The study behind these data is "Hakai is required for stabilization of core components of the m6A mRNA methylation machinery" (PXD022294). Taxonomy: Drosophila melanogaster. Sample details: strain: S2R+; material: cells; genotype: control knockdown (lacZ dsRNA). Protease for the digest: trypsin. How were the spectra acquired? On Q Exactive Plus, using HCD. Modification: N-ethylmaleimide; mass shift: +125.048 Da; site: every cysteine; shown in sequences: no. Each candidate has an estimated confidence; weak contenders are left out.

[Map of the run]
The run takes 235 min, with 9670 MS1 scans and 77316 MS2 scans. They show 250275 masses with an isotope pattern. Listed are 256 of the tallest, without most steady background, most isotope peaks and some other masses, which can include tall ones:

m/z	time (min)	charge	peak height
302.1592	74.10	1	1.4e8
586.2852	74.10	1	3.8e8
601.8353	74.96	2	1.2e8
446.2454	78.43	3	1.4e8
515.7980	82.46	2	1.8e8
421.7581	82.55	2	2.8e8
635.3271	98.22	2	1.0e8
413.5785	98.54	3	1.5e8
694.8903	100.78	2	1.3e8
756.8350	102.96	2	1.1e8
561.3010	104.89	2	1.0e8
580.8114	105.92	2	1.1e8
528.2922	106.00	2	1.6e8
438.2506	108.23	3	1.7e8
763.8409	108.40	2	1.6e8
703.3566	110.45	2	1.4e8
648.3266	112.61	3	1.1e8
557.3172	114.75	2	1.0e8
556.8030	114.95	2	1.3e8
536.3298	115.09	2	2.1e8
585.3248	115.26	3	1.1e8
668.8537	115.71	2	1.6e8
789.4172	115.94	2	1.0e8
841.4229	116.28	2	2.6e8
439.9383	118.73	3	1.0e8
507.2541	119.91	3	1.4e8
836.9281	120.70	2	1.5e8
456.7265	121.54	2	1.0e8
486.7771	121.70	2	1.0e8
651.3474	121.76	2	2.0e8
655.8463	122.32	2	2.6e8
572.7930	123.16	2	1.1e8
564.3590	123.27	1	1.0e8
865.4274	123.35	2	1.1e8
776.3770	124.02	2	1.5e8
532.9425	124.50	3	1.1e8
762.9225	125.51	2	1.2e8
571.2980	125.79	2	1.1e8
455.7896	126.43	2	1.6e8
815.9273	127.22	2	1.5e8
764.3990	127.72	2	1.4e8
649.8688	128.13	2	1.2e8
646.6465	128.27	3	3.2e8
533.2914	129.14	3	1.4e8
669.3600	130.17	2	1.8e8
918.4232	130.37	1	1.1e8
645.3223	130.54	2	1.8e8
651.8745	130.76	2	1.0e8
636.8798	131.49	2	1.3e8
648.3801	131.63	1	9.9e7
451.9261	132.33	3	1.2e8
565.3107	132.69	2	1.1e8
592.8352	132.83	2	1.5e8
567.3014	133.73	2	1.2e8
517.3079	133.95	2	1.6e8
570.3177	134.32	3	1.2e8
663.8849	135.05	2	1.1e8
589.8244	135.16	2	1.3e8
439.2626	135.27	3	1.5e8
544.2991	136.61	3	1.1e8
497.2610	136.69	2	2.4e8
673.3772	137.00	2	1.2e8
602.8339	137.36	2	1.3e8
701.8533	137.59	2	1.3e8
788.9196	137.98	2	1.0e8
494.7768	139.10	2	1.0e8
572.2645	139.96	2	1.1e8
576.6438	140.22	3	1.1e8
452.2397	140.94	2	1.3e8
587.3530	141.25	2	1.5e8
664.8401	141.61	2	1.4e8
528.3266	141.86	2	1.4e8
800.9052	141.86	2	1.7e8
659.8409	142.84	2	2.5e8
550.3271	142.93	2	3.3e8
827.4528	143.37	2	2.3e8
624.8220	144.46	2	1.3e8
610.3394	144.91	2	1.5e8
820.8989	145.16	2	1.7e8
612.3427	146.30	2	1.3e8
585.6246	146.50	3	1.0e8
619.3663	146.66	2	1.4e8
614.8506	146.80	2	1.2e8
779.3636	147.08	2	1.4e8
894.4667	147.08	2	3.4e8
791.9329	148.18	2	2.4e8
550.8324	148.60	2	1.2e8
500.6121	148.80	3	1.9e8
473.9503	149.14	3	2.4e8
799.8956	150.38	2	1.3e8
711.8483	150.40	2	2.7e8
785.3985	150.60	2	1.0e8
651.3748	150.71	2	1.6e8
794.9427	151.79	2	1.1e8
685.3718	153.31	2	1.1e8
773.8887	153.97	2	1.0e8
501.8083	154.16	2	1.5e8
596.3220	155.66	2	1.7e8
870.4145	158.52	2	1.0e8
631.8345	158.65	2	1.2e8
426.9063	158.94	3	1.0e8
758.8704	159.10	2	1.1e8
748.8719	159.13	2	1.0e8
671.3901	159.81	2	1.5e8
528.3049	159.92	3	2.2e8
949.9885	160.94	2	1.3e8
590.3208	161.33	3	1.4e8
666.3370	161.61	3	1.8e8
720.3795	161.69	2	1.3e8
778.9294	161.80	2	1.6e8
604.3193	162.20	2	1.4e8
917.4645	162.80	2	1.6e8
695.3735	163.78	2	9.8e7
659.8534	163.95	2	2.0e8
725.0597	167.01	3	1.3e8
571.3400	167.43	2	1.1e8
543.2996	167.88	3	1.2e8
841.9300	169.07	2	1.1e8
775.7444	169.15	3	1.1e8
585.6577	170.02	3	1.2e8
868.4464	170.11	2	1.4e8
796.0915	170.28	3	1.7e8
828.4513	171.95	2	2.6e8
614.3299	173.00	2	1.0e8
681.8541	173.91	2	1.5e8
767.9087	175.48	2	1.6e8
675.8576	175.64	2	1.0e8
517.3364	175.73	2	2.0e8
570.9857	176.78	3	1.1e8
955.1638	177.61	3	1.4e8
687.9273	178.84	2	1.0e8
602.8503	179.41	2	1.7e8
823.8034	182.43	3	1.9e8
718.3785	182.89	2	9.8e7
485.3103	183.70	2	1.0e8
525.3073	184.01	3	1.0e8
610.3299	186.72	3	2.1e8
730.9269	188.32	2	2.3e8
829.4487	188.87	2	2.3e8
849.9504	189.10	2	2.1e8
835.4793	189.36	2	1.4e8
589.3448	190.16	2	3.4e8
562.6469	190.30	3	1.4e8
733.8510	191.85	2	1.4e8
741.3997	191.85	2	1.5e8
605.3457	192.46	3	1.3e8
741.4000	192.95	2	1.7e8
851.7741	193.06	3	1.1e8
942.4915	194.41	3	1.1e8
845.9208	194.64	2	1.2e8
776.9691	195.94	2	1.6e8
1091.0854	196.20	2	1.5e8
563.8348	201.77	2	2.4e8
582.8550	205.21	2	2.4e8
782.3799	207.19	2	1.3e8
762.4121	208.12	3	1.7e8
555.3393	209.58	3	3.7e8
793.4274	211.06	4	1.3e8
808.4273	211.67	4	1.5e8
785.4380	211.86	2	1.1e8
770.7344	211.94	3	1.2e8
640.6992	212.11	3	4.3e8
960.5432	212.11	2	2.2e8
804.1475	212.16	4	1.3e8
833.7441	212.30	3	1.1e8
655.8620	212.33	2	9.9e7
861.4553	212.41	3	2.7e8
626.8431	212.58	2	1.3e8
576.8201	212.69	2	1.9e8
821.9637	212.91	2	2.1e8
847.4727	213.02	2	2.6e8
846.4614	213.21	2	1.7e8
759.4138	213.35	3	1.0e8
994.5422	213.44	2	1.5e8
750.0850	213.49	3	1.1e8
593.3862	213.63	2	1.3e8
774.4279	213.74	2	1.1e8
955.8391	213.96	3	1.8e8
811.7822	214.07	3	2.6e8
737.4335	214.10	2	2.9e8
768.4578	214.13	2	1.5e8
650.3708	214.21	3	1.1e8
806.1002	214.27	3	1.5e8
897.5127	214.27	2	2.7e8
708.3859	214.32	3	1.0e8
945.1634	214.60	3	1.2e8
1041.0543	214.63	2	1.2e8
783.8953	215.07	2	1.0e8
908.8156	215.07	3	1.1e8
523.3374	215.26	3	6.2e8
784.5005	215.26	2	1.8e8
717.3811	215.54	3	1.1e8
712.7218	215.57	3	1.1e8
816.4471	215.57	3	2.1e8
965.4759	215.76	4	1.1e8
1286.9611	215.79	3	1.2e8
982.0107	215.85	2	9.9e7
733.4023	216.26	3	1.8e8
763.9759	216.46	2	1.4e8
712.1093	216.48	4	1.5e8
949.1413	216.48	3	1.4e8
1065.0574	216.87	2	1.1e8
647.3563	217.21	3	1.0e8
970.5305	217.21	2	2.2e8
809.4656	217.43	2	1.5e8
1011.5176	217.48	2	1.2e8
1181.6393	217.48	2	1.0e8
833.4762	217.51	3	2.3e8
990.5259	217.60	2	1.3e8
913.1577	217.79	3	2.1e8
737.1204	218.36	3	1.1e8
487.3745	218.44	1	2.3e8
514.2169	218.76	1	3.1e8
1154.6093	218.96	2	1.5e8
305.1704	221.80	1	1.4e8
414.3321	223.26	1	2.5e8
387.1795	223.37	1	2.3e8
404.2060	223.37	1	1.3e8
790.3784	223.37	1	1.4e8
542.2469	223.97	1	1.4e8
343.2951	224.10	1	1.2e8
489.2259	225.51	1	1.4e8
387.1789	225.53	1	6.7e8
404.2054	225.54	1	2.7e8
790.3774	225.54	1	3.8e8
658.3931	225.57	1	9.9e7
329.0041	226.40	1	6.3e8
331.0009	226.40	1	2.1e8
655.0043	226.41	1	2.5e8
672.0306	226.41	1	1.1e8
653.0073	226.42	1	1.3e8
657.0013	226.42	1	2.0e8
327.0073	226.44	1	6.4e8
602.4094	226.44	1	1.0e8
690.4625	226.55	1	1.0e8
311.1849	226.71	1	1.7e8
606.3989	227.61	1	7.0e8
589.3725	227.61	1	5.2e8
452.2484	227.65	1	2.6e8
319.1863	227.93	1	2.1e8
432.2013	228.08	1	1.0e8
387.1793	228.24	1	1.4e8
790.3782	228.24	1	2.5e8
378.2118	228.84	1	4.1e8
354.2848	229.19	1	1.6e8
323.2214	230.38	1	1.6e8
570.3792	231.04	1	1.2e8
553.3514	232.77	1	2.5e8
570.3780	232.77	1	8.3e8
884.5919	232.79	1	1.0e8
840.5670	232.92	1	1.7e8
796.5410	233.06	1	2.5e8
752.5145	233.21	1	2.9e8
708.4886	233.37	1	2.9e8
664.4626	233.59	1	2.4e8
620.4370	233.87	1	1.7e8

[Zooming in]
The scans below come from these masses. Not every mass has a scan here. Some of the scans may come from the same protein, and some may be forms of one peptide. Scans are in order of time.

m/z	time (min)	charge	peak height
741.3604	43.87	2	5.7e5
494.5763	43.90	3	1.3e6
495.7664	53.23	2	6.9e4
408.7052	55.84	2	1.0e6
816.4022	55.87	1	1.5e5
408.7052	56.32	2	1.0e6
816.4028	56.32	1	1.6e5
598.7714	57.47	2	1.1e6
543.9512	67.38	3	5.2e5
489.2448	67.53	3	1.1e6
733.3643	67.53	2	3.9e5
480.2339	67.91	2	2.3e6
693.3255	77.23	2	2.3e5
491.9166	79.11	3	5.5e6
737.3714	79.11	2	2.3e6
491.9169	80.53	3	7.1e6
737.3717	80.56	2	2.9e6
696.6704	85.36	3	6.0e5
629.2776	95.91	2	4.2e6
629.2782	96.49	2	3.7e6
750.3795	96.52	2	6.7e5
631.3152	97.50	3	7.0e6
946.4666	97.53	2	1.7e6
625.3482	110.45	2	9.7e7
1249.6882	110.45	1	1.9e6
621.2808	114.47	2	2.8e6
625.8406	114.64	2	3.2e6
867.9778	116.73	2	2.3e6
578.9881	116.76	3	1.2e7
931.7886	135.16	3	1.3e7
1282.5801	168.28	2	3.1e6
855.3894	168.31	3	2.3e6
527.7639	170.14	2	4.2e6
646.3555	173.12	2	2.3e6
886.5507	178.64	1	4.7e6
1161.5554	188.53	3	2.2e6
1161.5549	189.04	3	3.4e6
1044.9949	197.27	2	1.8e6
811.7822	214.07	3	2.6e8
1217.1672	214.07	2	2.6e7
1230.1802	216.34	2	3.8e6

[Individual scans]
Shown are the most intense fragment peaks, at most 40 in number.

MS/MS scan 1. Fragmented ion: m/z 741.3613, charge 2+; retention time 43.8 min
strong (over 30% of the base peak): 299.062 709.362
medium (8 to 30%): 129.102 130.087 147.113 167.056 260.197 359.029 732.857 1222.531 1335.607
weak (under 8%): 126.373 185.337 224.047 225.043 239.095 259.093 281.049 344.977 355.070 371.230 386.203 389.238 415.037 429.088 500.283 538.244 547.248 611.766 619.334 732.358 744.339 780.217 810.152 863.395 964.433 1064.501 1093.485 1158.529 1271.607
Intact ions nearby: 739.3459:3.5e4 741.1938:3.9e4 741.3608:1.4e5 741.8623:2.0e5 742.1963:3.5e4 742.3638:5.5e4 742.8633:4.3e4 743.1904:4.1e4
Putative peptide: IRTEM[+15.9949]SETEEIK, 0.99
Peak identities:
y1-18	129.102
y1-17	130.087
y1	147.113
y2	260.197
y3-18	371.230
y3	389.238
b4	500.283
b9-18^2	538.244
b9^2	547.248
b10^2	611.766
y5	619.334
precursor-64^2	709.362
precursor-18^2	732.358
precursor-17^2	732.857
b7	863.395
b8	964.433
b9	1093.485
b10-64	1158.529
b10	1222.531
b11-64	1271.607
b11	1335.607

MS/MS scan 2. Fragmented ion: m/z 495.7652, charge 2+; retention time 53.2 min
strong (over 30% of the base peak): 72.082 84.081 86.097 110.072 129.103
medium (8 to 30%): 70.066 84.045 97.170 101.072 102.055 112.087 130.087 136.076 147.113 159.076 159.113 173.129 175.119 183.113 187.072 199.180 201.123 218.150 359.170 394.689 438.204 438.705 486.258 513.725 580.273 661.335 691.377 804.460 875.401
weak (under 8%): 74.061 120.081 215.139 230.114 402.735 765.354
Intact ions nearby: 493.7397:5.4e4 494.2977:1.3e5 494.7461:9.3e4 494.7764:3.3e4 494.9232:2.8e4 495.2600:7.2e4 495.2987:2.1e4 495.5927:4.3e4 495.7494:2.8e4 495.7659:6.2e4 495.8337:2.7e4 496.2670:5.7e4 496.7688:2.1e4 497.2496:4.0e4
Putative peptide: GEIETKWK, 0.55
Peak identities:
immonium T	74.061
immonium E-18	84.045
immonium K-17	84.081
immonium L/I	86.097
immonium E	102.055
y1-18	129.103
y1-17	130.087
y1	147.113
a2	159.076
b2	187.072
y6^2	402.735
y5	691.377
y6	804.460

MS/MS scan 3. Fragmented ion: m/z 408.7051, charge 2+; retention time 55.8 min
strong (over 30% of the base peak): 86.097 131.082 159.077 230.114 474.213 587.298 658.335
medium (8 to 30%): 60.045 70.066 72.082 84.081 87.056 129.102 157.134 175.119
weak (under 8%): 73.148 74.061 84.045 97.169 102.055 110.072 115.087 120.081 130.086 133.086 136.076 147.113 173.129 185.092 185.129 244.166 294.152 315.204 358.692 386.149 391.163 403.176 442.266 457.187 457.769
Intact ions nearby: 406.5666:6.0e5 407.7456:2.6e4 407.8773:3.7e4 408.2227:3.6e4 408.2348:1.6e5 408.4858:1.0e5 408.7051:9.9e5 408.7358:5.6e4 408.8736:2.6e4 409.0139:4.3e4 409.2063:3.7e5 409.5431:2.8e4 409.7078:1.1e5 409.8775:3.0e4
Putative peptide: SAAIACR, 0.99
Peak identities:
a1	60.045
immonium L/I	86.097
a2	131.082
int AI-28	157.134
b2	159.077
y1	175.119
int AI	185.129
b3	230.114
y4^2	294.152
y2-17	386.149
y2	403.176
y3-17	457.187
y3	474.213
y4	587.298
y5	658.335

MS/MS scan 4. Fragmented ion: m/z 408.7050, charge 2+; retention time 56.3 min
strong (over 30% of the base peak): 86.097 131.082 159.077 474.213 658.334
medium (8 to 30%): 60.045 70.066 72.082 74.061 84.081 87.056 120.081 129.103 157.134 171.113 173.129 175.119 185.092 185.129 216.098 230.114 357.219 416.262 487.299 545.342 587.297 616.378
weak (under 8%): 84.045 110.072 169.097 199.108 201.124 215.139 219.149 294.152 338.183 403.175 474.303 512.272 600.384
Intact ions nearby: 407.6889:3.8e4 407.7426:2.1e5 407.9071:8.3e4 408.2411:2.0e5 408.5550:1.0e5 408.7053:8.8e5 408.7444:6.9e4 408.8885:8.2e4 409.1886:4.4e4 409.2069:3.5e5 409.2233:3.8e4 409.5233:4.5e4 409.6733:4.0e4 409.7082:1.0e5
The same precursor as scan 3 and at about the same time. Recurring here: scan 3's b2, b3, y1, y2, y3, y4, y4^2 and y5.
Putative peptide: SAAIACR, 0.99
Peak identities:
a1	60.045
immonium L/I	86.097
a2	131.082
int AI-28	157.134
b2	159.077
y1	175.119
int AI	185.129
b3	230.114
y4^2	294.152
y2	403.175
y3	474.213
y4	587.297
y5	658.334

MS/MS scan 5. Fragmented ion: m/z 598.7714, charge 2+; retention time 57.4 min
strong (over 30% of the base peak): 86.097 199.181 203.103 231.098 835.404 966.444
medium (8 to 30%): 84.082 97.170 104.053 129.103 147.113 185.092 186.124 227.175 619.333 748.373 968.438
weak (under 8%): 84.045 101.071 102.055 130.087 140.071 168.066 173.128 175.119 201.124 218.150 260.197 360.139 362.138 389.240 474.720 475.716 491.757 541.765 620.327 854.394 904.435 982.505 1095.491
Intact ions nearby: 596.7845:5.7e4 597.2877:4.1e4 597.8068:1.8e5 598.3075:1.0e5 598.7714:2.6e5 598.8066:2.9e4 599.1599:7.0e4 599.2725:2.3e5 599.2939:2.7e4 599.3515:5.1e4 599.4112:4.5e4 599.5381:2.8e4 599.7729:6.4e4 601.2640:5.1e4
Relative to scan 1, the neutral mass is about 285.18 Da lighter. Recurring here: scan 1's y1, y2, y3 and y5.
Putative peptide: TEMSETEEIK, 0.99
Peak identities:
immonium E-18	84.045
immonium K-17	84.082
immonium L/I	86.097
immonium E	102.055
immonium M	104.053
y1-18	129.103
y1-17	130.087
y1	147.113
a2	203.103
b2	231.098
y2	260.197
int ETE	360.139
b3	362.138
y3	389.240
y8-18^2	474.720
y5	619.333
y6	748.373
y7	835.404
y8	966.444
y9	1095.491

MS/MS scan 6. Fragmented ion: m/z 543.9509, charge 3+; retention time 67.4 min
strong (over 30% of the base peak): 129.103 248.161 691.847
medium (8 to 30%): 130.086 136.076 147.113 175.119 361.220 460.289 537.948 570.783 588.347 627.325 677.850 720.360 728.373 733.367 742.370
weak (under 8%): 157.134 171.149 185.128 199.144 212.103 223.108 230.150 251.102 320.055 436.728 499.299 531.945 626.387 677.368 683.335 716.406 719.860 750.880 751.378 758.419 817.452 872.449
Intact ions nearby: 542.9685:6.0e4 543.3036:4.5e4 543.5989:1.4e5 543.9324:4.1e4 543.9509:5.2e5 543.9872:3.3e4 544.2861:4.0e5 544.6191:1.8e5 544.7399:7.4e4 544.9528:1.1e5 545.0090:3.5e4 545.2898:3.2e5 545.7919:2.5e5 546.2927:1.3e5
Putative peptide: RSAAIACRGEIETK, 0.90
Peak identities:
y1-18	129.103
y1-17	130.086
y1	147.113
int AI-28	157.134
int AI	185.128
y2-18	230.150
y2	248.161
b5	499.299
precursor-18^3	537.948
b10^2	570.783
b11^2	627.325
b12-17^2	683.335
b12^2	691.847
y13-18^2	728.373
b13-18^2	733.367
b13^2	742.370

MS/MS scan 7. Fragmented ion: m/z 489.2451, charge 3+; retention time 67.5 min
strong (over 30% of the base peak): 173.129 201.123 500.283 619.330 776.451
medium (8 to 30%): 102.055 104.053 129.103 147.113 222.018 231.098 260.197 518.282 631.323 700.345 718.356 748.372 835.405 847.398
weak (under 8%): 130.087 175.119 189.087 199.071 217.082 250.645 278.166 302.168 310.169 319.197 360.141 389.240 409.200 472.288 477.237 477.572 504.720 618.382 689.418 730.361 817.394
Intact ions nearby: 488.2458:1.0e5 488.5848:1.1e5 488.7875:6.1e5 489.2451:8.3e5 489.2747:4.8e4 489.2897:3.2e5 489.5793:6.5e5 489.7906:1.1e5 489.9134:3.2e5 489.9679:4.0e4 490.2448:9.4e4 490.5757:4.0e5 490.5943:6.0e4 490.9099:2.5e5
Relative to scan 1, the neutral mass is about 15.99 Da lighter. Shared peaks include scan 1's b4, y1, y2, y3 and y5. Shifted by that mass: scan 1's b7 to 847.398.
Putative peptide: IRTEMSETEEIK, 0.99
Peak identities:
immonium E	102.055
immonium M	104.053
y1-18	129.103
y1-17	130.087
y1	147.113
int SE-28	189.087
int SE-18	199.071
int SE	217.082
int TE	231.098
b4^2	250.645
y2	260.197
y5^2	310.169
int ETE	360.141
y3	389.240
y7-18^2	409.200
a4	472.288
b4	500.283
y4	518.282
y5	619.330
b5	631.323
b6-18	700.345
b6	718.356
y6-18	730.361
y6	748.372
y7-18	817.394
y7	835.405
b7	847.398
Probable second peptide in the scan: TVSASLVATK (2+), giving b2 201.123, y3 319.197, y6 618.382, y7 689.418, y8 776.451

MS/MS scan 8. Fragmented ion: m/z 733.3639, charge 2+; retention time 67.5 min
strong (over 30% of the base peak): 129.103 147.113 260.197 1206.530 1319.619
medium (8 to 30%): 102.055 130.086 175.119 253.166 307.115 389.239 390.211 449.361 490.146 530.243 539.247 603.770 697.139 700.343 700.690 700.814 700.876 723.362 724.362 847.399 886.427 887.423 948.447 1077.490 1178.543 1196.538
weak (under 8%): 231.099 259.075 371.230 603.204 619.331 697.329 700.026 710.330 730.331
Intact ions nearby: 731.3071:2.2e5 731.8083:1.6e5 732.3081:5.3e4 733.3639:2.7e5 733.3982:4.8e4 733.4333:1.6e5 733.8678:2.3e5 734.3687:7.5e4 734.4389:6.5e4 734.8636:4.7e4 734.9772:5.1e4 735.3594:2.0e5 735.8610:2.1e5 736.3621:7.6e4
Same neutral mass as scan 7, in a different charge state and at about the same time. The peaks in common include scan 7's b7, y1, y2, y3 and y5.
Putative peptide: IRTEMSETEEIK, 0.99
Peak identities:
immonium E	102.055
y1-18	129.103
y1-17	130.086
y1	147.113
int TE	231.099
b2-17	253.166
y2	260.197
y3-18	371.230
y3	389.239
b9-18^2	530.243
b9^2	539.247
b10^2	603.770
y5	619.331
b6-18	700.343
precursor-18^2	724.362
b7	847.399
b8	948.447
b9	1077.490
a10	1178.543
y10	1196.538
b10	1206.530
b11	1319.619

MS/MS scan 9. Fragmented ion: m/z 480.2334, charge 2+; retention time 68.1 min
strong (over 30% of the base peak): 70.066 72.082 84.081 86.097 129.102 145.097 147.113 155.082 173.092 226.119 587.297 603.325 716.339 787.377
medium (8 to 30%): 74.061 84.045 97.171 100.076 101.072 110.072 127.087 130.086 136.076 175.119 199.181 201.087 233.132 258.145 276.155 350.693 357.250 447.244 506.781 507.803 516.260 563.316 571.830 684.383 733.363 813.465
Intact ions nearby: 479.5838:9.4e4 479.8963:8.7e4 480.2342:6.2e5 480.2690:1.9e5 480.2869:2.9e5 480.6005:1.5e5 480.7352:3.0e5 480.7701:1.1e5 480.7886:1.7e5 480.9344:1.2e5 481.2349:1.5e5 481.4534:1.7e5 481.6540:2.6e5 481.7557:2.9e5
Putative peptide: ATAEAICR, 0.99
Peak identities:
immonium T	74.061
immonium E-18	84.045
immonium L/I	86.097
a2	145.097
b2-18	155.082
b2	173.092
y1	175.119
int AE	201.087
b3-18	226.119
y3	516.260
y4	587.297
y5	716.339
y6	787.377

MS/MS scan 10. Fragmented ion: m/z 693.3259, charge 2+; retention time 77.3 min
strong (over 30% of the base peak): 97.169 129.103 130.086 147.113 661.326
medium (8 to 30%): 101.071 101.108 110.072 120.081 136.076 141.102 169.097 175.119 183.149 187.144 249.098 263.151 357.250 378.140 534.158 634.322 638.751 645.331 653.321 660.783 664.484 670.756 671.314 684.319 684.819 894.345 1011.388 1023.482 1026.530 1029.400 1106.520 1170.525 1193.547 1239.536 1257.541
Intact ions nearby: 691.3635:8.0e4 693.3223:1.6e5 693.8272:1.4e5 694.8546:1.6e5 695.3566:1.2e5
Putative peptide: KSM[+15.9949]SSYCTPLK, 0.99
Peak identities:
a1	101.108
y1-18	129.103
y1-17	130.086
immonium Y	136.076
y1	147.113
y3	357.250
precursor-64^2	661.326
precursor-18^2	684.319
precursor-17^2	684.819
b8-18	1011.388
y8	1023.482
b8	1029.400
y9-64	1106.520
y9	1170.525
y10-64	1193.547
b10	1239.536
y10	1257.541

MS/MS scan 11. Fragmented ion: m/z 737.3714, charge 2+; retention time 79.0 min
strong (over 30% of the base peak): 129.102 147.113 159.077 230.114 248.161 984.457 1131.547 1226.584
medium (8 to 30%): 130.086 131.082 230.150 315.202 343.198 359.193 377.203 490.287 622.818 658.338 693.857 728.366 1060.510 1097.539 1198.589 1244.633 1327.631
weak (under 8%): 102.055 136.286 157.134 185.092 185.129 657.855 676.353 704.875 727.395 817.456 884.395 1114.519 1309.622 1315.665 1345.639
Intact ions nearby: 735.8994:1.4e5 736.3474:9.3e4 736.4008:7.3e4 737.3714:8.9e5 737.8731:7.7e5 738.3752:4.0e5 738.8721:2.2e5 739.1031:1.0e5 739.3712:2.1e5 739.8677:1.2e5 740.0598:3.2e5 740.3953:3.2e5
Relative to scan 6, the neutral mass is about 156.10 Da lighter. Recurring here: that scan's y1 and y2. Moved by the same mass: that scan's b5 to 343.198 (b4 here).
Putative peptide: SAAIACRGEIETK, 0.99
Peak identities:
immonium E	102.055
y1-18	129.102
y1-17	130.086
a2	131.082
y1	147.113
int AI-28	157.134
b2	159.077
int AI	185.129
b3	230.114
y2-18	230.150
y2	248.161
a4	315.202
b4	343.198
y3-18	359.193
y3	377.203
y4	490.287
y10^2	622.818
y11^2	658.338
y6	676.353
y12^2	693.857
precursor-18^2	728.366
b9	984.457
y8	1060.510
b10	1097.539
y9-17	1114.519
y9	1131.547
a11	1198.589
b11	1226.584
y10	1244.633
b12-18	1309.622
y11	1315.665
b12	1327.631

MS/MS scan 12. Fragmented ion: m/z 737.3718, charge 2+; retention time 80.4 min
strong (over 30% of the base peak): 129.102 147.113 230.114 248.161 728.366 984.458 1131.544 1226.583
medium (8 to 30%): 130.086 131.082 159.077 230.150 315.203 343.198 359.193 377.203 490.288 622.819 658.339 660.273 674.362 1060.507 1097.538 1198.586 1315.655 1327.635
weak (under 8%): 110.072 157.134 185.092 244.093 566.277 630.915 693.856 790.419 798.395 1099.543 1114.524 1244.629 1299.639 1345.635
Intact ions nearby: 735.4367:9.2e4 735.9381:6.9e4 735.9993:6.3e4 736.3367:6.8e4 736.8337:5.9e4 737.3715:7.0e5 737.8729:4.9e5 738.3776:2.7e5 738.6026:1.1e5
The same precursor as scan 11. The peaks in common include scan 11's y3, y4, y8, y9, y10, y10^2, y11^2 and y12^2.
Putative peptide: SAAIACRGEIETK, 0.99
Peak identities:
y1-18	129.102
y1-17	130.086
a2	131.082
y1	147.113
b2	159.077
b3	230.114
y2-18	230.150
y2	248.161
a4	315.203
b4	343.198
y3-18	359.193
y3	377.203
y4	490.288
y9^2	566.277
y10^2	622.819
y11^2	658.339
y12^2	693.856
precursor-18^2	728.366
b7	798.395
b9	984.458
y8	1060.507
b10	1097.538
y9-17	1114.524
y9	1131.544
a11	1198.586
b11	1226.583
y10	1244.629
a12	1299.639
b12	1327.635

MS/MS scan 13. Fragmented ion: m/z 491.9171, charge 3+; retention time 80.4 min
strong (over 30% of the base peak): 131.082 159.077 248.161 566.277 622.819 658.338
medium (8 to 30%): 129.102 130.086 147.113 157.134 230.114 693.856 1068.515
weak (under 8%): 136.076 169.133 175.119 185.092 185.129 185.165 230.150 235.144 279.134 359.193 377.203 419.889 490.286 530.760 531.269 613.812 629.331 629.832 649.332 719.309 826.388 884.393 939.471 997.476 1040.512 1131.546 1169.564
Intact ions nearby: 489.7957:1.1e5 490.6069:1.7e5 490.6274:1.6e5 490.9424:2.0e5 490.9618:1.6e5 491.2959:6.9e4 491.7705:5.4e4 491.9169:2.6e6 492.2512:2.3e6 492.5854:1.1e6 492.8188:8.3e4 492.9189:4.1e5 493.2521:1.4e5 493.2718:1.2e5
The same neutral mass as scan 12, at another charge and at about the same time. Shared peaks include scan 12's y2, y3, y4, y9, y9^2, y10^2, y11^2 and y12^2.
Putative peptide: SAAIACRGEIETK, 0.99
Peak identities:
y1-18	129.102
y1-17	130.086
a2	131.082
y1	147.113
int AI-28	157.134
b2	159.077
int AI	185.129
b3	230.114
y2-18	230.150
y2	248.161
y3-18	359.193
y3	377.203
y4	490.286
y8^2	530.760
y9^2	566.277
y10-18^2	613.812
y10^2	622.819
y11-18^2	649.332
y11^2	658.338
y12^2	693.856
y9	1131.546

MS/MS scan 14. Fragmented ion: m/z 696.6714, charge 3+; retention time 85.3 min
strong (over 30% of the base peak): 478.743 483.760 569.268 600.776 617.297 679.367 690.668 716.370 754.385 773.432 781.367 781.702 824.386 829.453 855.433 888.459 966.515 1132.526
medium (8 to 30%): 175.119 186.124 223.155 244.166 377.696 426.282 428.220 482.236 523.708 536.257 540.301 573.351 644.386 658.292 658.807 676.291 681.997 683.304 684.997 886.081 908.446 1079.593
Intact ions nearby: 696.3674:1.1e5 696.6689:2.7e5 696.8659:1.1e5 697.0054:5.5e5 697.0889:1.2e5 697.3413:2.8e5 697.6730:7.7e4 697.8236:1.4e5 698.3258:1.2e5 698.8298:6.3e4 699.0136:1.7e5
Putative peptide: RIGVFAEDEDTTGKSYSGR, 0.99
Peak identities:
y1	175.119
int GK	186.124
y7^2	377.696
b4	426.282
y8^2	428.220
y9^2	478.743
y4	482.236
y10^2	536.257
y5	569.268
b5	573.351
y11^2	600.776
b11^2	617.297
b6	644.386
y12^2	658.292
b12-18^2	658.807
precursor-18^3	690.668
y7	754.385
b7	773.432
y8	855.433
b8	888.459
b10	1132.526

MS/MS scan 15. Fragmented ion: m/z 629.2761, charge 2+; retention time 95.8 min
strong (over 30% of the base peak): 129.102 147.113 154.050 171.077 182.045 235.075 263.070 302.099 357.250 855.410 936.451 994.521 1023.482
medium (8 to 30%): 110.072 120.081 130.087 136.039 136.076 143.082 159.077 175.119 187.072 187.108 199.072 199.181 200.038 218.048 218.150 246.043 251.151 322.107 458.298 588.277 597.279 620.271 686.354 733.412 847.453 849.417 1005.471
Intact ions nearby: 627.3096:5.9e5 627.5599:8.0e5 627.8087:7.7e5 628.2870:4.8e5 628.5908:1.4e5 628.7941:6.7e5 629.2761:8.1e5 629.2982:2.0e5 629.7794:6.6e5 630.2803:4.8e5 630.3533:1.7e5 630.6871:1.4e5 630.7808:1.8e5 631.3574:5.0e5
Compared with scan 10, the neutral mass is about 128.10 Da lighter. Shared peaks include scan 10's y1, y3 and y8.
Putative peptide: SM[+15.9949]SSYCTPLK, 0.99
Peak identities:
y1-18	129.102
y1-17	130.087
immonium Y	136.076
y1	147.113
b2-64	171.077
b2	235.075
b3	322.107
y3	357.250
y4	458.298
precursor-64^2	597.279
precursor-18^2	620.271
y5	686.354
y6	849.417
y7	936.451
y8-18	1005.471
y8	1023.482

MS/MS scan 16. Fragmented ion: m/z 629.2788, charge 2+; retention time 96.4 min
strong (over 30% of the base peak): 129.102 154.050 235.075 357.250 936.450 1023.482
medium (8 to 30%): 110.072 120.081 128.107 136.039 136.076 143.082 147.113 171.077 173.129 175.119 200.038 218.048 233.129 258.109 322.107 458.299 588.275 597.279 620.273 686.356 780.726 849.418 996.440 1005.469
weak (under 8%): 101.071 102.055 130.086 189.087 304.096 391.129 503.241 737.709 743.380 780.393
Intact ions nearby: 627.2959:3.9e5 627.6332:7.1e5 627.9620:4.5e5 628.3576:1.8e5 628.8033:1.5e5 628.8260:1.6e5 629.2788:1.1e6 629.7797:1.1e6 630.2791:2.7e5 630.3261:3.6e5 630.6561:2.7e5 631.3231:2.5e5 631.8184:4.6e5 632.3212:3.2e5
The same precursor as scan 15. Shared peaks include scan 15's b3, y1, y3, y4, y5, y6, y7 and y8.
Putative peptide: SM[+15.9949]SSYCTPLK, 0.99
Peak identities:
y1-18	129.102
y1-17	130.086
immonium Y	136.076
y1	147.113
b2-64	171.077
b2	235.075
b3-64	258.109
b3-18	304.096
b3	322.107
y3	357.250
b4-18	391.129
y4	458.299
y8-18^2	503.241
precursor-64^2	597.279
precursor-18^2	620.273
y5	686.356
y6	849.418
y7	936.450
y8-18	1005.469
y8	1023.482

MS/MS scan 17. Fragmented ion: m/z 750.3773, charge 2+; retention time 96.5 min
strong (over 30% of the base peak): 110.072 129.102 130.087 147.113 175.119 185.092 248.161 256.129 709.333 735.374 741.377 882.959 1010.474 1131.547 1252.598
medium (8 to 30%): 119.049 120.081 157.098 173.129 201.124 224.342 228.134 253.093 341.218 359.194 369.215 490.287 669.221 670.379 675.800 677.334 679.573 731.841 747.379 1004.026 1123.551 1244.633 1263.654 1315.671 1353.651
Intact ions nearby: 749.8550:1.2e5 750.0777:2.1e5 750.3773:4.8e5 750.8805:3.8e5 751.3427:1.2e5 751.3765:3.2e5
Relative to scan 13, the neutral mass is about 26.01 Da heavier. Recurring here: scan 13's y1, y2, y4 and y9. Moved by the same mass: scan 13's b2 to 185.092, b3 to 256.129.
Putative peptide: [+26.0157]-SAAIACRGEIETK, 0.70
Peak identities:
y1-18	129.102
y1-17	130.087
y1	147.113
a2	157.098
b2	185.092
a3	228.134
y2	248.161
b3	256.129
a4	341.218
y3-18	359.194
b4	369.215
y4	490.287
b12^2	677.334
precursor-18^2	741.377
b9	1010.474
b10	1123.551
y9	1131.547
y10	1244.633
b11	1252.598
y11	1315.671
b12	1353.651

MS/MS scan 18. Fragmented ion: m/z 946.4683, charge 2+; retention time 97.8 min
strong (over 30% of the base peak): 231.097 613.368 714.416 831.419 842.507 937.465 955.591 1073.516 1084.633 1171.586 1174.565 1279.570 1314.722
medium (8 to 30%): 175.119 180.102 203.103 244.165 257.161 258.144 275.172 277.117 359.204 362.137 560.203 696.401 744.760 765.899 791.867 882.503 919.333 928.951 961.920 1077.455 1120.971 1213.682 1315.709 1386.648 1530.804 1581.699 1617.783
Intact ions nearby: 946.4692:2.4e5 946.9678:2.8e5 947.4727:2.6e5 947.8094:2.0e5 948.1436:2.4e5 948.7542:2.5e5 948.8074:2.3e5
Compared with scan 5, the neutral mass is about 695.39 Da heavier. Shared peaks include scan 5's b2 and b3. Moved by the same mass: that scan's y1 to 842.507 (y7 here), y2 to 955.591 (y8 here), y3 to 1084.633 (y9 here), y5 to 1314.722 (y11 here), y7 to 1530.804 (y13 here).
Putative peptide: TEMSETEEIKTPLQQK, 0.99
Peak identities:
a2	203.103
b2	231.097
y2-18	257.161
y2-17	258.144
y2	275.172
b3	362.137
b5-18	560.203
y5	613.368
y6-18	696.401
y6	714.416
y13^2	765.899
y14^2	831.419
y7	842.507
b8-18	919.333
precursor-18^2	937.465
y8	955.591
y9	1084.633
y10	1213.682
b11	1279.570
y11	1314.722
y13	1530.804
b14	1617.783

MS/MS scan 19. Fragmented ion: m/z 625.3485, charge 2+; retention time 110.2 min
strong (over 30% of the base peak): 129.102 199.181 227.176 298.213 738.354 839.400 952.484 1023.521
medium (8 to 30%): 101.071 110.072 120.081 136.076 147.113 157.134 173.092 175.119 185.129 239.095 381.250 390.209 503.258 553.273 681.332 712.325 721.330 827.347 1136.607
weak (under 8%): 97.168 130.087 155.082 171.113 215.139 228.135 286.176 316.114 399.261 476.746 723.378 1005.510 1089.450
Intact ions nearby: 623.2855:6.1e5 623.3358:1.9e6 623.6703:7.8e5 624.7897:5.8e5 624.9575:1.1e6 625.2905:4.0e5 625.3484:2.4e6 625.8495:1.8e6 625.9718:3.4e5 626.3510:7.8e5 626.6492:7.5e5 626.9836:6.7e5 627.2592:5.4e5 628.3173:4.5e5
Putative peptide: ILALTGQYGTGR, 0.99
Peak identities:
immonium Q	101.071
immonium Y	136.076
int LA-28	157.134
y1	175.119
int LA	185.129
a2	199.181
int LT	215.139
b2	227.176
int ALT	286.176
b3	298.213
y4	390.209
int LALT	399.261
y9^2	476.746
y10-18^2	503.258
y5	553.273
y6	681.332
y7-17	721.330
y7	738.354
y8	839.400
y9	952.484
y10-18	1005.510
y10	1023.521
y11	1136.607

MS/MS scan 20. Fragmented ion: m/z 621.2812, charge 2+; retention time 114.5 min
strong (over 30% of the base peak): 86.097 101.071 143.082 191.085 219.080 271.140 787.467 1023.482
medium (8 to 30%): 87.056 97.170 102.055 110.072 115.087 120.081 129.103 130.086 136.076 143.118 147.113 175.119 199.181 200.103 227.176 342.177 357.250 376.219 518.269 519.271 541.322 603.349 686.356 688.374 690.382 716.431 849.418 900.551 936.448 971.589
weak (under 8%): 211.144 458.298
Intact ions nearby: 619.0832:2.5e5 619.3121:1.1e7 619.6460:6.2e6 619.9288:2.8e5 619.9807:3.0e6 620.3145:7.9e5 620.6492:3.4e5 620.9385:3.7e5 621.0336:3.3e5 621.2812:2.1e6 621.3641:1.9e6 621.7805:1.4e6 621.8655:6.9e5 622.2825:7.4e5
Against scan 15, this peptide measures about 15.99 Da lighter. Shared peaks include that scan's y1, y3, y4, y5, y6, y7 and y8. Moved by the same mass: scan 15's b2 to 219.080.
Putative peptide: SMSSYCTPLK, 0.99
Peak identities:
immonium L/I	86.097
y1-18	129.103
y1-17	130.086
immonium Y	136.076
y1	147.113
a2	191.085
int PL	211.144
b2	219.080
y3	357.250
y4	458.298
y5	686.356
y6	849.418
y7	936.448
y8	1023.482
Probable second peptide in the scan: AAQALAINISAAK (2+), giving b2 143.082, b3 271.140, b4 342.177, y4 376.219, y6 603.349, y7 716.431, y8 787.467, y9 900.551, y10 971.589

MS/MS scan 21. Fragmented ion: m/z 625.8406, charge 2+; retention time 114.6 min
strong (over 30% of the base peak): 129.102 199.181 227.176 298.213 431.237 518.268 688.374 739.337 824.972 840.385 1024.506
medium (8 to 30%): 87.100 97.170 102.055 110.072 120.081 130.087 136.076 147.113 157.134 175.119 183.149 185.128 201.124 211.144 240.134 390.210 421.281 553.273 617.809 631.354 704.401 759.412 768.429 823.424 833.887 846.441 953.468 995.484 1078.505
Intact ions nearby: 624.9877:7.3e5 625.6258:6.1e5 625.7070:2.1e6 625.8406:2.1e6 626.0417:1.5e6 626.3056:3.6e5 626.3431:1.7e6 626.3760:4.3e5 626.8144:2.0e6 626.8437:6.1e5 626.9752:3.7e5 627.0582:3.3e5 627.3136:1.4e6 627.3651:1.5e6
Compared with scan 19, the neutral mass is about 0.98 Da heavier. Recurring here: that scan's b2, b3, y1, y4 and y5. Shifted by that mass: that scan's y7 to 739.337, y8 to 840.385, y9 to 953.468, y10 to 1024.506.
Putative peptide: ILALTGQ[+0.9840]YGTGR, 0.98
Peak identities:
immonium Y	136.076
int LA-28	157.134
y1	175.119
int LA	185.128
a2	199.181
b2	227.176
b3	298.213
y4	390.210
y5	553.273
y7	739.337
y8	840.385
y9	953.468
y10	1024.506

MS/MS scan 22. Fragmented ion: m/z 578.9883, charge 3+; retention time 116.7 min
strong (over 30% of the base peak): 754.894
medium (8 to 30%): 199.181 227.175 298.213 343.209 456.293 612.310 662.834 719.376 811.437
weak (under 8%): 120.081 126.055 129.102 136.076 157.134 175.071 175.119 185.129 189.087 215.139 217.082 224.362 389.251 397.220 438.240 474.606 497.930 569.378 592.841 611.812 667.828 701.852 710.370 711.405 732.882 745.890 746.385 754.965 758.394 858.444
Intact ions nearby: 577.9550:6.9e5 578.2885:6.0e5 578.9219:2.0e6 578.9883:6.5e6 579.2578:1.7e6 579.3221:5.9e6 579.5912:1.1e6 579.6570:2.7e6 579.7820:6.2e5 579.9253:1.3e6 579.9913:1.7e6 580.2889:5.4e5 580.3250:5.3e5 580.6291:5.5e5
Compared with scan 19, the neutral mass is about 485.26 Da heavier. Recurring here: scan 19's b2, b3 and y1. Shifted by that mass, divided by the ion's charge: that scan's y9^2 to 719.376 (y13^2 here).
Putative peptide: ILALTGQYGTGRDTLR, 0.99
Peak identities:
immonium Y	136.076
int LA-28	157.134
y1	175.119
int LA	185.129
int DT-28	189.087
a2	199.181
int LT	215.139
int DT	217.082
b2	227.175
b3	298.213
y3	389.251
y8^2	438.240
y11^2	612.310
y12^2	662.834
y13-18^2	710.370
y13^2	719.376
y14-18^2	745.890
y14-17^2	746.385
y14^2	754.894
y15^2	811.437
y8-17	858.444

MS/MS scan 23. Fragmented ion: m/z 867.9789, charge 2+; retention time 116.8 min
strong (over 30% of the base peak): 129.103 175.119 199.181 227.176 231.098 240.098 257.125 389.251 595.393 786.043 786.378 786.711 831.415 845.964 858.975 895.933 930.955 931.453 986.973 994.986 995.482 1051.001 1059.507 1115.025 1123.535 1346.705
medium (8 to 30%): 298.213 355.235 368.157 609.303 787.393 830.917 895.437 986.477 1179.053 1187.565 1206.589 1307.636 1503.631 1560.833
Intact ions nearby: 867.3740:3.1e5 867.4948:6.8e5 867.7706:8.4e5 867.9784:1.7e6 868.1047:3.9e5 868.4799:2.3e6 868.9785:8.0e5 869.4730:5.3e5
Same neutral mass as scan 22, at another charge and at about the same time. Shared peaks include scan 22's b2, b3, y1 and y3.
Putative peptide: ILALTGQYGTGRDTLR, 0.85
Peak identities:
y1	175.119
a2	199.181
b2	227.176
b3	298.213
y3	389.251
precursor-18^2	858.975
y11-17	1206.589
y12-17	1307.636
b13	1346.705
b15	1560.833

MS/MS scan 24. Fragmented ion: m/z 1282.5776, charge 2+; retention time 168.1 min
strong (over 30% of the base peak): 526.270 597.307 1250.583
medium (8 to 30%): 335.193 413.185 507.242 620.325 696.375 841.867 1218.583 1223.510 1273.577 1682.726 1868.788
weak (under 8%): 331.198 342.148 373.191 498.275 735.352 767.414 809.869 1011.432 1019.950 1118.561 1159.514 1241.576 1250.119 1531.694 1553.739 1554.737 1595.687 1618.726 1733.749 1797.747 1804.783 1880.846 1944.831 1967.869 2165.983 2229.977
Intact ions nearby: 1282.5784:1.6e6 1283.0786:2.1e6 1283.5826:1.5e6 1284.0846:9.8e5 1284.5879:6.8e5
Putative peptide: CLALAVADSPM[+15.9949]KPDEM[+15.9949]DLGDSTK, 0.99
Peak identities:
y3	335.193
b2	342.148
int PM[+15.9949]K	373.191
b3	413.185
a4	498.275
y5	507.242
b4	526.270
b5	597.307
y6	620.325
b6	696.375
y7	735.352
b7	767.414
y15-64^2	809.869
y15^2	841.867
y9	1011.432
y19^2	1019.950
y11-64	1159.514
y11	1223.510
precursor-64^2	1250.583
precursor-18^2	1273.577
y14-64	1531.694
b14	1553.739
b14+i	1554.737
y14	1595.687
y15-64	1618.726
y15	1682.726
y16-64	1733.749
y16	1797.747
y17-64	1804.783
y17	1868.788
b17-64	1880.846
b17	1944.831
y18	1967.869
b20-64	2165.983
b20	2229.977

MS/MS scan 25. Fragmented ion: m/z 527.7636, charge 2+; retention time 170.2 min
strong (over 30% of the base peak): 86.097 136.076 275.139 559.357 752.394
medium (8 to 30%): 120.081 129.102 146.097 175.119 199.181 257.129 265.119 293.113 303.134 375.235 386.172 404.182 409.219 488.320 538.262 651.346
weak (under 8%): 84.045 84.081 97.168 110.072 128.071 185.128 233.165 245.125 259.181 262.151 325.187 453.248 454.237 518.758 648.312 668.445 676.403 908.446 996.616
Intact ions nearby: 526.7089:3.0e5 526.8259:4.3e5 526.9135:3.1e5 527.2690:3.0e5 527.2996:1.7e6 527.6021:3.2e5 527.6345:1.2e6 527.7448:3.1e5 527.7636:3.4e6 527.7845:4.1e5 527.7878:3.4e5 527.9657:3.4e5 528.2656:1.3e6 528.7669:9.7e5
Putative peptide: [+26.0157]-EFTLEFSR, 0.85
Peak identities:
immonium E-18	84.045
immonium L/I	86.097
immonium F	120.081
a1	128.071
y1	175.119
y2-17	245.125
y2	262.151
a2	275.139
b2	303.134
b3-18	386.172
b3	404.182
y3	409.219
precursor-18^2	518.758
y4	538.262
y5	651.346
y6	752.394

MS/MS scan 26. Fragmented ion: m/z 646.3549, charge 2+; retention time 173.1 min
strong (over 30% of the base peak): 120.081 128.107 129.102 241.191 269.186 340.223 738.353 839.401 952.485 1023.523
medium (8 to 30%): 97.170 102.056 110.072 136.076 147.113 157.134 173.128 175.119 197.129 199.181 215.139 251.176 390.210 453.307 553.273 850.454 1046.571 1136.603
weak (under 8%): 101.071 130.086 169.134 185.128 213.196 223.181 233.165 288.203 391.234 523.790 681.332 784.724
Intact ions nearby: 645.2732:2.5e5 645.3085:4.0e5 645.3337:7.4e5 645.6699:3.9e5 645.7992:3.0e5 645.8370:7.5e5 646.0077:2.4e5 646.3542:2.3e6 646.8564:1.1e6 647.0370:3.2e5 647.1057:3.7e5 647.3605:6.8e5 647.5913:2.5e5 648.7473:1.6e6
Compared with scan 19, this peptide measures about 42.01 Da heavier. Recurring here: scan 19's y4, y5, y6, y7, y8, y9, y10 and y11. Moved by the same mass: that scan's b2 to 269.186, b3 to 340.223.
Putative peptide: [+42.0106]-ILALTGQYGTGR, 0.85
Peak identities:
immonium Q	101.071
a1	128.107
immonium Y	136.076
int LA-28	157.134
y1	175.119
int LA	185.128
int LT-18	197.129
int LT	215.139
a2	241.191
b2-18	251.176
b2	269.186
b3	340.223
y4	390.210
b4	453.307
y5	553.273
y6	681.332
y7	738.353
y8	839.401
y9	952.485
y10	1023.523
y11	1136.603

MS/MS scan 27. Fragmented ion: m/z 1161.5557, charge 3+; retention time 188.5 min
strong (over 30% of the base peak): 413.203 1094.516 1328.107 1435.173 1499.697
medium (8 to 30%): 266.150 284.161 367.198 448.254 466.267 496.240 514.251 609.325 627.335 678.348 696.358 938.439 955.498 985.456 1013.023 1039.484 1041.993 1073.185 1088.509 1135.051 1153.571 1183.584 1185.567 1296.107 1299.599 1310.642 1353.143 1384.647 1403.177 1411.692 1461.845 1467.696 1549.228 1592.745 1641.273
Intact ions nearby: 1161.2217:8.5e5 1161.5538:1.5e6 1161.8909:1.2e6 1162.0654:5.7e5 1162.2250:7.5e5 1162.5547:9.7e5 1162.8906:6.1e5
Putative peptide: SLPSVETLGCTSVICSDKTGTLTTNQM[+15.9949]SVSR isolated at M+1, 0.99
Peak identities:
int PSV-18	266.150
int PSV	284.161
b4-18	367.198
int PSVE	413.203
y4	448.254
b5-18	466.267
int PSVET	514.251
int PSVETL	627.335
b7-18	696.358
y8	938.439
y17^2	985.456
y9	1039.484
y18^2	1041.993
b10-18	1094.516
y20^2	1135.051
y21-64^2	1153.571
y21^2	1185.567
y23-64^2	1296.107
y22^2	1299.599
y12	1310.642
y23^2	1328.107
y24^2	1384.647
y25-64^2	1403.177
y13	1411.692
y25^2	1435.173
y26-64^2	1467.696
y26^2	1499.697
y27^2	1549.228
y28^2	1592.745
y29^2	1641.273

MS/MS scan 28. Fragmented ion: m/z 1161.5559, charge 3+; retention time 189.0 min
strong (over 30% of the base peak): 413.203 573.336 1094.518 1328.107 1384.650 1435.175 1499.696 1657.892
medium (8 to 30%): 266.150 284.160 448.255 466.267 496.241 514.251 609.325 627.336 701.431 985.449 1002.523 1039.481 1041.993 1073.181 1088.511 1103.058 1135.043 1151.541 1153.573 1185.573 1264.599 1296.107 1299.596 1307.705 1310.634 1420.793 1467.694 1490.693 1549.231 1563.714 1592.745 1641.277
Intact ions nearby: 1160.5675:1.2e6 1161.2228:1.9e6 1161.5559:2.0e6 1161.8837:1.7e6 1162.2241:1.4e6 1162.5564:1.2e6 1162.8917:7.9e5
Putative peptide: SLPSVETLGCTSVICSDKTGTLTTNQM[+15.9949]SVSR isolated at M+1, 0.99
Peak identities:
int PSV-18	266.150
int PSV	284.160
int PSVE	413.203
y4	448.255
b5-18	466.267
int PSVET	514.251
int PSVETL	627.336
y17^2	985.449
y9	1039.481
y18^2	1041.993
b10-18	1094.518
y20^2	1135.043
y21-64^2	1153.573
y21^2	1185.573
y23-64^2	1296.107
y22^2	1299.596
y12	1310.634
y23^2	1328.107
y24^2	1384.650
y25^2	1435.175
y26-64^2	1467.694
y26-18^2	1490.693
y26^2	1499.696
y27^2	1549.231
y28^2	1592.745
y29^2	1641.277

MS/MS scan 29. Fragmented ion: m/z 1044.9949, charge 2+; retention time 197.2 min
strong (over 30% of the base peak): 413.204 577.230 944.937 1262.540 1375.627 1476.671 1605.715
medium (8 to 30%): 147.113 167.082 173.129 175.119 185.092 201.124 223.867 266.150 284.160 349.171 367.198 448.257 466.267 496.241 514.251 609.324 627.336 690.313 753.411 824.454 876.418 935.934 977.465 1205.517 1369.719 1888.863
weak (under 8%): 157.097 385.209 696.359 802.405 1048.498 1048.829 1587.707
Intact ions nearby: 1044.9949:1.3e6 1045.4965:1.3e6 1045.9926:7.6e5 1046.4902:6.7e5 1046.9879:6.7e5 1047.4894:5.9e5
Putative peptide: SLPSVETLGCTSVICSDK, 0.99
Peak identities:
y1	147.113
int PS-28	157.097
int PS-18	167.082
a2	173.129
int PS	185.092
b2	201.124
int PSV-18	266.150
int PSV	284.160
y3	349.171
b4-18	367.198
b4	385.209
int PSVE	413.204
b5-18	466.267
int PSVET	514.251
y4	577.230
int PSVETL	627.336
y5	690.313
b7-18	696.359
y7	876.418
y16-18^2	935.934
y16^2	944.937
y8	977.465
y9	1205.517
y10	1262.540
y11	1375.627
y12	1476.671
y13-18	1587.707
y13	1605.715
y16	1888.863

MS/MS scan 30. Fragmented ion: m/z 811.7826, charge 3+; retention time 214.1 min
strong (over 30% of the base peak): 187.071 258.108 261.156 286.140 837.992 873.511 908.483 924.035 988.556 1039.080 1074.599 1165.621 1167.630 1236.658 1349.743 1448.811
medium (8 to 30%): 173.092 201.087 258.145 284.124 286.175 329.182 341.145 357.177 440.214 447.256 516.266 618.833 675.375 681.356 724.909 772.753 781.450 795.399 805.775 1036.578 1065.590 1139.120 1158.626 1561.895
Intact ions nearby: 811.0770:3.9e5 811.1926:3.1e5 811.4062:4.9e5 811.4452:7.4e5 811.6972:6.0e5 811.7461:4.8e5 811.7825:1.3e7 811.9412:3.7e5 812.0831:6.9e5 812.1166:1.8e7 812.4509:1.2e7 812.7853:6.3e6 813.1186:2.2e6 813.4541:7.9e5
Putative peptide: VGEATETALIVLAEKLNSFSVNK, 0.99
Peak identities:
int AT	173.092
int GE	187.071
int EA	201.087
int GEA	258.108
a3	258.145
y2	261.156
b3	286.140
int TAL	286.175
a4	329.182
b4	357.177
b5-18	440.214
y4	447.256
y11^2	618.833
y12^2	675.375
y6	681.356
y13^2	724.909
y14^2	781.450
y7	795.399
precursor-18^3	805.775
y15^2	837.992
y16^2	873.511
y8	908.483
y17^2	924.035
y18^2	988.556
y9	1036.578
y19^2	1039.080
y20-18^2	1065.590
y20^2	1074.599
y21^2	1139.120
y22-18^2	1158.626
y10	1165.621
y22^2	1167.630
y11	1236.658
y12	1349.743
y13	1448.811
y14	1561.895

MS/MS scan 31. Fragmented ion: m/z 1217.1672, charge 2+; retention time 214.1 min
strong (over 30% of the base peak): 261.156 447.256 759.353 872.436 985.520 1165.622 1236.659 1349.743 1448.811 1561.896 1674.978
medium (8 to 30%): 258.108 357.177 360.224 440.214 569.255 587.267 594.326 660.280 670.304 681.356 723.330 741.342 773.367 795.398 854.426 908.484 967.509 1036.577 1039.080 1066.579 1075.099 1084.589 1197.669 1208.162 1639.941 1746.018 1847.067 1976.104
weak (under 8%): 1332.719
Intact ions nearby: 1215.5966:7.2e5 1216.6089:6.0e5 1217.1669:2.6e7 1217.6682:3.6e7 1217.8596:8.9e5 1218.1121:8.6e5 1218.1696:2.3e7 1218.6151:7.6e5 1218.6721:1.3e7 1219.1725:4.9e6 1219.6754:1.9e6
The same neutral mass as scan 30, at another charge and at about the same time. Recurring here: scan 30's y8, y9, y10, y11, y12, y13, y14 and y19^2.
Putative peptide: VGEATETALIVLAEKLNSFSVNK, 0.99
Peak identities:
int GEA	258.108
y2	261.156
b4	357.177
y3	360.224
b5-18	440.214
y4	447.256
b6-18	569.255
b6	587.267
y5	594.326
b7-18	670.304
y6	681.356
b8-18	741.342
b8	759.353
y7	795.398
b9-18	854.426
b9	872.436
y8	908.484
b10-18	967.509
b10	985.520
y9	1036.577
y19^2	1039.080
b11-18	1066.579
b11	1084.589
y10	1165.622
b12	1197.669
precursor-18^2	1208.162
y11	1236.659
y12-17	1332.719
y12	1349.743
y13	1448.811
y14	1561.896
y15	1674.978
y16	1746.018
y17	1847.067
y18	1976.104

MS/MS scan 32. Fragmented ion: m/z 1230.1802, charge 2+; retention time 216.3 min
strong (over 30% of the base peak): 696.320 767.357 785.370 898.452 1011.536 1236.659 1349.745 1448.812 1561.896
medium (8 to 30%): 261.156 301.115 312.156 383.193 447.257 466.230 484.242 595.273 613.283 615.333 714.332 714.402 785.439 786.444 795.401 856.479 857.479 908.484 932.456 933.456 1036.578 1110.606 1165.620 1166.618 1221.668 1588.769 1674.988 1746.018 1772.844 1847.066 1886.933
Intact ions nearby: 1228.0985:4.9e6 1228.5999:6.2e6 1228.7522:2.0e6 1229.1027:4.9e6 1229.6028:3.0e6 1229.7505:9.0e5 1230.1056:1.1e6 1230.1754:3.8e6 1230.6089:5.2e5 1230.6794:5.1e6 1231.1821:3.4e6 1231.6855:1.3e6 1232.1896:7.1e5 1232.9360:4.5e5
Compared with scan 30, this peptide measures about 26.02 Da heavier. The peaks in common include that scan's y7, y8, y9, y10, y11, y12, y13 and y14. Shifted by that mass: scan 30's b3 to 312.156, b4 to 383.193.
Putative peptide: [+26.0157]-VGEATETALIVLAEKLNSFSVNK, 0.90
Peak identities:
y2	261.156
b3	312.156
b4	383.193
y4	447.257
b5-18	466.230
b5	484.242
b6-18	595.273
b6	613.283
b7-18	696.320
b7	714.332
b8-18	767.357
b8	785.370
y7	795.401
b9	898.452
y8	908.484
b10	1011.536
y9	1036.578
b11	1110.606
y10	1165.620
y10+i	1166.618
precursor-17^2	1221.668
y11	1236.659
y12	1349.745
y13	1448.812
y14	1561.896
y15	1674.988
y16	1746.018
y17	1847.066

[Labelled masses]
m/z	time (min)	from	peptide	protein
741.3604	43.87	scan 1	IRTEM[+15.9949]SETEEIK	SERCA
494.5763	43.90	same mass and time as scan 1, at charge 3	IRTEM[+15.9949]SETEEIK	SERCA
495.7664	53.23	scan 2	GEIETKWK (uncertain)	SERCA, if the peptide is right
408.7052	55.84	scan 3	SAAIACR	SERCA
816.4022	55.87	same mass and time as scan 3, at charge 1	SAAIACR	SERCA
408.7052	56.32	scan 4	SAAIACR	SERCA
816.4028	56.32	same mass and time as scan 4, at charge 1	SAAIACR	SERCA
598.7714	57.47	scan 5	TEMSETEEIK	SERCA
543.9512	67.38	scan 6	RSAAIACRGEIETK	SERCA
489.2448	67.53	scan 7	IRTEMSETEEIK	SERCA
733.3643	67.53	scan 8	IRTEMSETEEIK	SERCA
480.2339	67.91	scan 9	ATAEAICR	SERCA
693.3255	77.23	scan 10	KSM[+15.9949]SSYCTPLK	SERCA
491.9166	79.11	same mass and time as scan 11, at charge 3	SAAIACRGEIETK	SERCA
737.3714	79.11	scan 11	SAAIACRGEIETK	SERCA
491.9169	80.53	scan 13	SAAIACRGEIETK	SERCA
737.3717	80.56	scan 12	SAAIACRGEIETK	SERCA
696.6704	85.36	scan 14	RIGVFAEDEDTTGKSYSGR	SERCA
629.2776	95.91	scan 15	SM[+15.9949]SSYCTPLK	SERCA
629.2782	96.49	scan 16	SM[+15.9949]SSYCTPLK	SERCA
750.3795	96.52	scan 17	[+26.0157]-SAAIACRGEIETK (uncertain)	SERCA, if the peptide is right
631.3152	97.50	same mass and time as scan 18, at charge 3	TEMSETEEIKTPLQQK	SERCA
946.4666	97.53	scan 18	TEMSETEEIKTPLQQK	SERCA
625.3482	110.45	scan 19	ILALTGQYGTGR	SERCA
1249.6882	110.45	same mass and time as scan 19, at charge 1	ILALTGQYGTGR	SERCA
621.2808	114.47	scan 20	SMSSYCTPLK	SERCA
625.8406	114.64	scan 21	ILALTGQ[+0.9840]YGTGR	SERCA
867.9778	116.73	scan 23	ILALTGQYGTGRDTLR	SERCA
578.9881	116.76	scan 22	ILALTGQYGTGRDTLR	SERCA
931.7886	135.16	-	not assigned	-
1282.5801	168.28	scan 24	CLALAVADSPM[+15.9949]KPDEM[+15.9949]DLGDSTK	SERCA
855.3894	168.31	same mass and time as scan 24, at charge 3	CLALAVADSPM[+15.9949]KPDEM[+15.9949]DLGDSTK	SERCA
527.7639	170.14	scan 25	[+26.0157]-EFTLEFSR	SERCA
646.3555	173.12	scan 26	[+42.0106]-ILALTGQYGTGR	SERCA
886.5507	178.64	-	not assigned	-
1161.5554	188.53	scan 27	SLPSVETLGCTSVICSDKTGTLTTNQM[+15.9949]SVSR isolated at M+1	SERCA
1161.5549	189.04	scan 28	SLPSVETLGCTSVICSDKTGTLTTNQM[+15.9949]SVSR isolated at M+1	SERCA
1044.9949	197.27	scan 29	SLPSVETLGCTSVICSDK	SERCA
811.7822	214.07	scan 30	VGEATETALIVLAEKLNSFSVNK	SERCA
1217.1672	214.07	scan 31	VGEATETALIVLAEKLNSFSVNK	SERCA
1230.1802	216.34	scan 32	[+26.0157]-VGEATETALIVLAEKLNSFSVNK	SERCA

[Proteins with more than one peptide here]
- Scans 1, 3, 4, 5, 6, 7, 8, 9, 10, 11, 12, 13, 14, 15, 16, 18, 19, 20, 21, 22, 23, 24, 25, 26, 27, 28, 29, 30, 31 and 32: 17 peptides of Calcium-transporting ATPase sarcoplasmic/endoplasmic reticulum type (SERCA, P22700). These scans cover residues 235-252, 335-365, 437-459, 465-478, 482-489, 492-502, 545-583 and 630-656 of its 1020 residues. Scans 2 and 17 may belong here too.